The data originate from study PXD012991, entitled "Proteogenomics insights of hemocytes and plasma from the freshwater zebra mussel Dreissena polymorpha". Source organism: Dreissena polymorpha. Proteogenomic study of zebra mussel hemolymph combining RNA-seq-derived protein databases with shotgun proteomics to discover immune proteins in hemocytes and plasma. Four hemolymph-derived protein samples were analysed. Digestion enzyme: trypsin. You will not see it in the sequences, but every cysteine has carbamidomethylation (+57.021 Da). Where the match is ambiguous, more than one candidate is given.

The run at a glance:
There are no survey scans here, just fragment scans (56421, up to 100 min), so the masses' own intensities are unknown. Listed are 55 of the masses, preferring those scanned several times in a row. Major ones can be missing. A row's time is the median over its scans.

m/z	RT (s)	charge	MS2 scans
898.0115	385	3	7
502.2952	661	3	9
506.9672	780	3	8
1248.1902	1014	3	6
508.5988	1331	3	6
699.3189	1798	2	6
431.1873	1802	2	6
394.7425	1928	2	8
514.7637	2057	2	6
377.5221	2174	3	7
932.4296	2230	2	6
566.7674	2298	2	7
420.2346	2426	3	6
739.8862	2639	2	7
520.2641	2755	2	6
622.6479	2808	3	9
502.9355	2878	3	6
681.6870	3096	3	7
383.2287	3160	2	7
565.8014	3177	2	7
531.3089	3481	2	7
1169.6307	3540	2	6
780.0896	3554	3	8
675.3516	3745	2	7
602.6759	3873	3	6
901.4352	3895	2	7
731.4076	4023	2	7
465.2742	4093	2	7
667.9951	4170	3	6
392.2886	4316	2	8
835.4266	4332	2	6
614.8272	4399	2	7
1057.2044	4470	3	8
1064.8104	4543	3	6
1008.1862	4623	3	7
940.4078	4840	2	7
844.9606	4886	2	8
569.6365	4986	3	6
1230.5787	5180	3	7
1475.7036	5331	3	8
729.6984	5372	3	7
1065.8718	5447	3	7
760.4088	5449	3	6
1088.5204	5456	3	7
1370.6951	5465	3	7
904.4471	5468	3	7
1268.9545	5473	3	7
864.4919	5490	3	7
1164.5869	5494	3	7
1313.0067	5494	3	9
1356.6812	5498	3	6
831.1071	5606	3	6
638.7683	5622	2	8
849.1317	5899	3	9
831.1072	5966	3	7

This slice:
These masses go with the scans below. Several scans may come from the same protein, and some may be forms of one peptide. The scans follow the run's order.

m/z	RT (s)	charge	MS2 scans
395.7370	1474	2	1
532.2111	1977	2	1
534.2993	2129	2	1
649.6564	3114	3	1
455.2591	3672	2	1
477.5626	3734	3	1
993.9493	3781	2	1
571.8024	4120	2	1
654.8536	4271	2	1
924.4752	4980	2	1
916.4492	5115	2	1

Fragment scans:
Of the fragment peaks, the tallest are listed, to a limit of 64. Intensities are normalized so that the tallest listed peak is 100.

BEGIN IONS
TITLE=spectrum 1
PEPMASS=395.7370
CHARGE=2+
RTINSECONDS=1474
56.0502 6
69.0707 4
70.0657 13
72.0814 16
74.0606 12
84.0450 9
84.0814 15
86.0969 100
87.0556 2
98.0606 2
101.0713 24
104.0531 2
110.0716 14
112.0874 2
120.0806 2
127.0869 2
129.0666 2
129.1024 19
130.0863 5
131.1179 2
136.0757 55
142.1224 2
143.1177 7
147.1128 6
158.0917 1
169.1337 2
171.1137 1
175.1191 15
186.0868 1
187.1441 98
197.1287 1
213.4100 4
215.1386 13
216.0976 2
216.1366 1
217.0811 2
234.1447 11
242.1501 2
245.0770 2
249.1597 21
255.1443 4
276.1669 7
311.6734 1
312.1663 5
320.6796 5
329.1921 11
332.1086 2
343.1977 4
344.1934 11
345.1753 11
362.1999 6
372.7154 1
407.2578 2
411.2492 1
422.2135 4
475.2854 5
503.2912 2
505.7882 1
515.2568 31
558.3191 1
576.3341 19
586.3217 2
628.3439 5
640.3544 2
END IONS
Best match: TLTIQSK [85%]; or other [15%]
Fragment assignments: a1 = 74.06; immonium Q-NH3 = 84.05; immonium K-NH3 = 84.08; immonium L/I = 86.10; immonium Q = 101.07; y1-H2O = 129.10; y1-NH3 = 130.09; y1 = 147.11; a2 = 187.14; b2-H2O = 197.13; b2 = 215.14; QS internal = 216.10; y2-H2O = 216.14; y2 = 234.14; IQ internal = 242.15; TIQ internal = 343.20; y3-H2O = 344.19; y3-NH3 = 345.18; y3 = 362.20; y4 = 475.29; y5-H2O = 558.32; y5 = 576.33

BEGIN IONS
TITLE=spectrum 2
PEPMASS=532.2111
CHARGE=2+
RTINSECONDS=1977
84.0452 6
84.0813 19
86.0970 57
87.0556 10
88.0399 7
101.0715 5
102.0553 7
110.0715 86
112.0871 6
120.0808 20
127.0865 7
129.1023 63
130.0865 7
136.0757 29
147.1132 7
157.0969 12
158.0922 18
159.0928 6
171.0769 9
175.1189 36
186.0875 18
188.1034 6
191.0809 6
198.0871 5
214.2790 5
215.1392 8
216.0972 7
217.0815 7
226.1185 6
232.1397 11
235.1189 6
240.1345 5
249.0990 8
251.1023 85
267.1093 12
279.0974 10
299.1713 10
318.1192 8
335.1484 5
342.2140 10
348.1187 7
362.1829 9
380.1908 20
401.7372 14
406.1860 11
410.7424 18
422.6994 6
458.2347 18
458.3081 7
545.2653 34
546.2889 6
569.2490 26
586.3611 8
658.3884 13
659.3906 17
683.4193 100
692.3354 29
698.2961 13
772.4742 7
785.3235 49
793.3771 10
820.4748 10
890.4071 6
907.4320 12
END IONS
Best match: DYSEYACR [99%]
Fragment assignments: immonium E-H2O = 84.05; a1 = 88.04; immonium E = 102.06; immonium R-NH3 = 112.09; immonium Y = 136.08; y1-NH3 = 158.09; y1 = 175.12; a2 = 251.10; b2 = 279.10; y2-NH3 = 318.12; y2 = 335.15; b3-H2O = 348.12; y3 = 406.19; y4 = 569.25; y5 = 698.30; y6 = 785.32
Probable co-eluting peptide: GVNTFSPEGR (2+), giving b2 = 157.10; y2 = 232.14; y4 = 458.23; y5 = 545.27; y6 = 692.34; y7 = 793.38

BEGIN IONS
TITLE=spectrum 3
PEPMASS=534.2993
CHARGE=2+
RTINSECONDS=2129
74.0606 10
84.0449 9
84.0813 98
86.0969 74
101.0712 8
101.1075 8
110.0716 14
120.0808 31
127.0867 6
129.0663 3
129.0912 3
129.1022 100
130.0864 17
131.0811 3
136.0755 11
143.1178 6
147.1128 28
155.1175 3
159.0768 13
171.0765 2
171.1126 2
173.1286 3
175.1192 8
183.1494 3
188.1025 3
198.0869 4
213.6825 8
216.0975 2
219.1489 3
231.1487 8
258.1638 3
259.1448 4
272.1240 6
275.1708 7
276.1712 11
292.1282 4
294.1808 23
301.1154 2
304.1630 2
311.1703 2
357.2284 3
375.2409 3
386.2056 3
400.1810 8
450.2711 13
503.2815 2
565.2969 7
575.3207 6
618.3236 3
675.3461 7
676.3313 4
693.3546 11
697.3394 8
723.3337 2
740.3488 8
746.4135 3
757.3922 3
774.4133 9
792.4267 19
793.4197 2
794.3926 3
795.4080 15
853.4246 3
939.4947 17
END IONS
Best match: KFVQDGVFK [99%]
Fragment assignments: immonium Q-NH3 = 84.04; immonium K-NH3 = 84.08; immonium Q = 101.07; a1 = 101.11; immonium F = 120.08; y1-H2O = 129.10; y1-NH3 = 130.09; y1 = 147.11; b2-H2O = 258.16; b2-NH3 = 259.14; DGV internal = 272.12; b2 = 276.17; y2 = 294.18; QDG internal = 301.12; GVF internal = 304.16; b3-H2O = 357.23; b3 = 375.24; VQDG internal = 400.18; y4 = 450.27; y5 = 565.30; b5 = 618.32; b6 = 675.35; y6-NH3 = 676.33; y6 = 693.35; b7-NH3 = 757.39; b7 = 774.41; y7 = 792.43; y8 = 939.49

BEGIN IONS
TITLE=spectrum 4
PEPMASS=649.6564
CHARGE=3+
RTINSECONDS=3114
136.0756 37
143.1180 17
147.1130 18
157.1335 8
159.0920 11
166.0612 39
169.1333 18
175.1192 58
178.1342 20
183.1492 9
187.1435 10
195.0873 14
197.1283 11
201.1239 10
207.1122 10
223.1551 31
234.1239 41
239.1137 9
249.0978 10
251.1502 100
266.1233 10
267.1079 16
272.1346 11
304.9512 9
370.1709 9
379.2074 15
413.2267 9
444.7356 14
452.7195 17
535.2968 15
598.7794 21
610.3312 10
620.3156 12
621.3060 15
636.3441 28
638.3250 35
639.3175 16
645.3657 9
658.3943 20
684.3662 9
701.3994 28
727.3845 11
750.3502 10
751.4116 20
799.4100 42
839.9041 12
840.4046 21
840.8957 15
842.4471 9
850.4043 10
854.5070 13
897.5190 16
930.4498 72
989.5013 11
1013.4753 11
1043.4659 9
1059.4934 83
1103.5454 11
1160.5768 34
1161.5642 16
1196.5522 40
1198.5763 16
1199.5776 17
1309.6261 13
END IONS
Best match: LHQSTALHEMYTFVNR [99%]
Fragment assignments: immonium Y = 136.08; y1 = 175.12; a2 = 223.16; HE-CO internal = 239.11; HE-H2O internal = 249.10; b2 = 251.15; HQ internal = 266.12; HE internal = 267.11; y2-NH3 = 272.13; b3 = 379.21; b8++ = 444.74; y4 = 535.30; y9++ = 598.78; a6 = 610.33; b6-H2O = 620.32; y5 = 636.34; b6 = 638.33; b7 = 751.41; y6 = 799.41; y14-H2O++ = 839.90; y14-H2O++ isotope = 840.40; y7 = 930.45; y8 = 1059.49; y9 = 1196.55; y10 = 1309.63

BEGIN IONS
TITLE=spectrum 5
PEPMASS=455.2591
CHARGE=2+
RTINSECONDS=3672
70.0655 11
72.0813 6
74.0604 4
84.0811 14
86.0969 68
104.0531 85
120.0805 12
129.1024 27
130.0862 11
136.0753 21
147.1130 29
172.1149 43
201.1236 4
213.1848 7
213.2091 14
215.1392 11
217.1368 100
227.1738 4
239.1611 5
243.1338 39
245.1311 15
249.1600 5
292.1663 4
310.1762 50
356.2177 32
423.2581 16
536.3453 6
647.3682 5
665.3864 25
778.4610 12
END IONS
Best match: MLEILYK [99%]
Fragment assignments: immonium K-NH3 = 84.08; immonium L/I = 86.10; immonium M = 104.05; y1-H2O = 129.10; y1-NH3 = 130.09; immonium Y = 136.08; y1 = 147.11; LE-CO internal = 215.14; a2 = 217.14; IL internal = 227.17; LE internal = 243.13; b2 = 245.13; y2-H2O = 292.17; y2 = 310.18; LEI internal = 356.22; y3 = 423.26; y4 = 536.35; y5-H2O = 647.37; y5 = 665.39; y6 = 778.46

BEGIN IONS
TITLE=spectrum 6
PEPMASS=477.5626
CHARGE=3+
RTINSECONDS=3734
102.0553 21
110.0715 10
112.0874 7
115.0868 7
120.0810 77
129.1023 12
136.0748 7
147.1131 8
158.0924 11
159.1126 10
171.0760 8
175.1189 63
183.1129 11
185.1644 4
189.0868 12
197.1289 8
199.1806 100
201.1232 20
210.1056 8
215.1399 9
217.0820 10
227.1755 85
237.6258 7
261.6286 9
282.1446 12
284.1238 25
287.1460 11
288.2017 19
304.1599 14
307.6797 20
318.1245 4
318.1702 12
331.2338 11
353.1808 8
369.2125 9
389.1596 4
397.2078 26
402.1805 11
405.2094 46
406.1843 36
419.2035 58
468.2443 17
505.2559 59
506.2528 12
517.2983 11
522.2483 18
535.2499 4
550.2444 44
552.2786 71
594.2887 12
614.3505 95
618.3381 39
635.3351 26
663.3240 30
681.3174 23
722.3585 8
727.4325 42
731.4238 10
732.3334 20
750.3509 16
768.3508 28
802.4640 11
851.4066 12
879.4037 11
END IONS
Best match: FRDMLSEFTER [99%]
Fragment assignments: immonium E = 102.06; immonium R-NH3 = 112.09; immonium F = 120.08; y1-NH3 = 158.09; y1 = 175.12; b3++ = 210.11; y2 = 304.16; b3-NH3 = 402.18; y3 = 405.21; b3 = 419.20; a4 = 522.25; y4-NH3 = 535.25; b4 = 550.24; y4 = 552.28; a5 = 635.34; b5 = 663.32; y5 = 681.32; y6 = 768.35; a7 = 851.41; b7 = 879.40

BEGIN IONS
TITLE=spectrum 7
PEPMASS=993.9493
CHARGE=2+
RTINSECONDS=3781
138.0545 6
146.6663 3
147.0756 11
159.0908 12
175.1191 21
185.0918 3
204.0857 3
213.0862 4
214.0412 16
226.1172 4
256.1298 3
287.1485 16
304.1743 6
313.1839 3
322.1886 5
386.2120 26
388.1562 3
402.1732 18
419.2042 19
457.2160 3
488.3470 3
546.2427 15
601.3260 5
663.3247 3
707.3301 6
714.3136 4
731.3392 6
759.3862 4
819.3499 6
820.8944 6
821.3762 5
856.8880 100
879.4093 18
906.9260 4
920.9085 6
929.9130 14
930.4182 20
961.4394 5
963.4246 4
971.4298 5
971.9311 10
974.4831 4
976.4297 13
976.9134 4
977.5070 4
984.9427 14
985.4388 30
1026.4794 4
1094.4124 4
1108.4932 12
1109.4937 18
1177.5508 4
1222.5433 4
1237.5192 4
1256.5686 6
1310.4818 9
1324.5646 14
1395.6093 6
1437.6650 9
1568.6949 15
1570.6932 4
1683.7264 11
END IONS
Relative to scan 6, the neutral mass is about 556.22 Da heavier. The peaks in common include scan 6's b3, b5 and b7. Moved by the same mass: that scan's y1 to 731.34 (y7 here), y3 to 961.44 (y9 here), y4 to 1108.49 (y10 here), y6 to 1324.56 (y12 here).
Best match: FRDMLSEFTERGQDGAQ [99%]
Fragment assignments: y1 = 147.08; b2-NH3 = 287.15; b2 = 304.17; b3-NH3 = 402.17; b3 = 419.20; RGQD internal = 457.22; y10-NH3++ = 546.24; b5 = 663.32; y7-NH3 = 714.31; y7 = 731.34; b14++ = 856.89; b7 = 879.41; b16++ = 920.91; y9 = 961.44; p-H2O++ = 984.94; p-NH3++ = 985.44; b8 = 1026.48; y10 = 1108.49; b9-H2O = 1109.49; b10 = 1256.57; y12 = 1324.56; b11-NH3 = 1395.61; y13 = 1437.67; y14 = 1568.69; y15 = 1683.73

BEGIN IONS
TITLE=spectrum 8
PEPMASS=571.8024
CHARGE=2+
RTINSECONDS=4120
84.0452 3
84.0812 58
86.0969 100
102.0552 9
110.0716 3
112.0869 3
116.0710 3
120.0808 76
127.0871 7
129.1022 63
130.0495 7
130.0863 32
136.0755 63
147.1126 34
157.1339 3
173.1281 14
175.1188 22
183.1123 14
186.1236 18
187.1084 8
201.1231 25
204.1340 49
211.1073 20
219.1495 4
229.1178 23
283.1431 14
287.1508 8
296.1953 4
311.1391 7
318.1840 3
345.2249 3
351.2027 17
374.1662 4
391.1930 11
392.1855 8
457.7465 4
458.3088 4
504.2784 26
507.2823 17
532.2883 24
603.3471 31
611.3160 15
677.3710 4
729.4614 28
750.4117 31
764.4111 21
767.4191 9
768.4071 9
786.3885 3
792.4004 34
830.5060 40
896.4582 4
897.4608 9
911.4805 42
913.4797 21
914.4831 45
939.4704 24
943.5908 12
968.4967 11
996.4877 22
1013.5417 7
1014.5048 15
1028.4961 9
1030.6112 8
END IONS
Best match: LDYFVLSER with an M+1 precursor [99%]
Fragment assignments: immonium E-H2O = 84.05; immonium L/I = 86.10; immonium E = 102.06; immonium R-NH3 = 112.09; immonium F = 120.08; immonium Y = 136.08; y1 = 175.12; a2 = 201.12; b2-H2O = 211.11; b2 = 229.12; b3-H2O = 374.17; y3 = 391.19; b3 = 392.19; y4 = 504.28; y5 = 603.35; y6 = 750.41; y7-NH3 = 896.46; y7-NH3 isotope = 897.46; y7 = 913.48; y7 isotope = 914.48; y8 = 1028.50

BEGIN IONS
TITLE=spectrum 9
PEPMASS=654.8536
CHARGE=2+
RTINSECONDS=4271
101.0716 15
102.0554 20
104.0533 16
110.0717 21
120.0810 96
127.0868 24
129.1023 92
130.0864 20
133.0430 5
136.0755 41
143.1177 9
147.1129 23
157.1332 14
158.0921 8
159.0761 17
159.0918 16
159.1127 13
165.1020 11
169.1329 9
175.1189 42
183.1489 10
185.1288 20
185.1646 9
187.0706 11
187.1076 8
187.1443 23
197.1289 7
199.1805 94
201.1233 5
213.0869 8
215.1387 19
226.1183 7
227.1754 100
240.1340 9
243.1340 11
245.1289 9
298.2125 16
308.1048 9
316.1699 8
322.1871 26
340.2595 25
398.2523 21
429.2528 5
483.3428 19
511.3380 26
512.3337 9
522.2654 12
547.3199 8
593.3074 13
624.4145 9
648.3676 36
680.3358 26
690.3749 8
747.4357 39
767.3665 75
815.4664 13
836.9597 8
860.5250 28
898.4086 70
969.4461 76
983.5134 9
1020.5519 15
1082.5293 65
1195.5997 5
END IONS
Best match: LLLAMSSAAEFR [99%]
Fragment assignments: immonium E = 102.06; immonium M = 104.05; immonium F = 120.08; LA-CO internal = 157.13; y1-NH3 = 158.09; SA internal = 159.08; y1 = 175.12; LA internal = 185.13; a2 = 199.18; b2 = 227.18; LLA internal = 298.21; LAM internal = 316.17; y2 = 322.19; b3 = 340.26; LLAM internal = 429.25; y4 = 522.27; y5 = 593.31; y6 = 680.34; y7 = 767.37; y8 = 898.41; y9 = 969.45; y10 = 1082.53

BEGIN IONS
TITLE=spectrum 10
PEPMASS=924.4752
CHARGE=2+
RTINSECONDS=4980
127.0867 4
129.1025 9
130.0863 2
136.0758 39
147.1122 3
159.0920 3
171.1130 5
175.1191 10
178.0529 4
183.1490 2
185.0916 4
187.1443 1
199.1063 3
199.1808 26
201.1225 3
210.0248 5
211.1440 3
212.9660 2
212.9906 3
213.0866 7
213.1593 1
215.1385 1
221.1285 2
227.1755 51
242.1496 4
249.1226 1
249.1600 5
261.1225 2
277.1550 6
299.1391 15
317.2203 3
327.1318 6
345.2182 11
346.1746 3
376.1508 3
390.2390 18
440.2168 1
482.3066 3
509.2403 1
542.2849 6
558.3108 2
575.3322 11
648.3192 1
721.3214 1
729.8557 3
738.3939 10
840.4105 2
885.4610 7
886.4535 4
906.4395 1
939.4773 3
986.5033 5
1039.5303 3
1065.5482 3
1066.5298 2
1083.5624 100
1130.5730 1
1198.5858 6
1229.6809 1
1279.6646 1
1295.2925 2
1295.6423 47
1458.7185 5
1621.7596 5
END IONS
Best match: ILYYPDPTFYPFGVR [99%]
Fragment assignments: immonium Y = 136.08; PT-CO internal = 171.11; y1 = 175.12; PD-CO internal = 185.09; PT internal = 199.11; a2 = 199.18; PD internal = 213.09; TF-CO internal = 221.13; b2 = 227.18; TF internal = 249.12; LY-CO internal = 249.16; YP internal = 261.12; LY internal = 277.16; YY-CO internal = 299.14; YY internal = 327.13; PTF internal = 346.17; YPD internal = 376.15; b3 = 390.24; LYY internal = 440.22; PTFY internal = 509.24; y9++ = 542.28; y5 = 575.33; y11++ = 648.32; PDPTFY internal = 721.32; y12++ = 729.86; y6 = 738.39; y7 = 885.46; y8 = 986.50; y9-H2O = 1065.55; y9-NH3 = 1066.53; y9 = 1083.56; y10 = 1198.59; y11 = 1295.64; y12 = 1458.72; y13 = 1621.76

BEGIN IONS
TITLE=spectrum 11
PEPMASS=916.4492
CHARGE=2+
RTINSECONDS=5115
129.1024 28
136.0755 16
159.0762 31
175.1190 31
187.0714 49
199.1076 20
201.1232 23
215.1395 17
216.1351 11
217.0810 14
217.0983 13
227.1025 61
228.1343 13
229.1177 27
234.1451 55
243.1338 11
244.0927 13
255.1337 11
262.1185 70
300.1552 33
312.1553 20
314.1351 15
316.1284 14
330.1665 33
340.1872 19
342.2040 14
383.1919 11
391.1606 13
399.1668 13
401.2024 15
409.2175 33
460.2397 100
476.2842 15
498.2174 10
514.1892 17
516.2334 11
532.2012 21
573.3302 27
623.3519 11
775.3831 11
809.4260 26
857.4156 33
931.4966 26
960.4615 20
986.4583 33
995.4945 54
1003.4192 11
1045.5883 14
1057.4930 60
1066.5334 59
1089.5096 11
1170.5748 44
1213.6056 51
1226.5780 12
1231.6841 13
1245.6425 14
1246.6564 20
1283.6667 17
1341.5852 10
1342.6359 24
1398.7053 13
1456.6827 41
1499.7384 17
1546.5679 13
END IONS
Best match: QGFTDLLAEGYIDSFR [99%]
Fragment assignments: immonium Y = 136.08; y1 = 175.12; TDL-H2O internal = 312.16; b3-NH3 = 316.13; TDL internal = 330.17; DLL internal = 342.20; y3 = 409.22; b5-NH3 = 532.20; y7 = 857.42; y8 = 986.46; y9 = 1057.49; y10 = 1170.57; y11 = 1283.67; y12 = 1398.71; y13 = 1499.74
Probable co-eluting peptide: FNINEFAGEWFTVTR (2+), giving b2 = 262.12; y4 = 476.28; y5 = 623.35; y6 = 809.43; y8 = 995.49; y9 = 1066.53; y10 = 1213.61; y11 = 1342.64; y12 = 1456.68

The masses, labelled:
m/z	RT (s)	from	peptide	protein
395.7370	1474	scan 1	TLTIQSK	Pur-alpha (A0A9D4MUA2)
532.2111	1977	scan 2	DYSEYACR	Sema domain-containing protein (A0A9D4S779)
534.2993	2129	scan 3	KFVQDGVFK	40S ribosomal protein S3 (A0A9D4KPG3)
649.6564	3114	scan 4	LHQSTALHEMYTFVNR	Sema domain-containing protein (A0A9D4S779)
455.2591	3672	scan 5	MLEILYK	Sema domain-containing protein (A0A9D4S779)
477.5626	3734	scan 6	FRDMLSEFTER	Pur-alpha (A0A9D4MUA2)
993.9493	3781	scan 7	FRDMLSEFTERGQDGAQ	Pur-alpha (A0A9D4MUA2)
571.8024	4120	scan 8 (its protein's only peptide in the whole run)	LDYFVLSER with an M+1 precursor	DNA-(apurinic or apyrimidinic site) endonuclease (A0A9D4HVQ8) (rests on one peptide)
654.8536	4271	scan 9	LLLAMSSAAEFR	Pur-alpha (A0A9D4MUA2)
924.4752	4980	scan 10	ILYYPDPTFYPFGVR	Sema domain-containing protein (A0A9D4S779)
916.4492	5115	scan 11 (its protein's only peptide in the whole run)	QGFTDLLAEGYIDSFR	DNA-(apurinic or apyrimidinic site) endonuclease (A0A9D4HVQ8) (rests on one peptide)

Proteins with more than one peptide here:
- Scans 1, 6, 7 and 9: 4 peptides of Pur-alpha (DPMN_006504, A0A9D4MUA2). These scans cover residues 37-43, 72-83 and 231-247 of its 247 residues.
- Scans 2, 4, 5 and 10: 4 peptides of Sema domain-containing protein (DPMN_017319, A0A9D4S779). These scans cover residues 736-750, 927-934, 1143-1149 and 1433-1448 of its 1489 residues.
- Scans 8 and 11: 2 peptides of DNA-(apurinic or apyrimidinic site) endonuclease (DPMN_041028, A0A9D4HVQ8). These scans cover residues 275-290 and 318-326 of its 355 residues.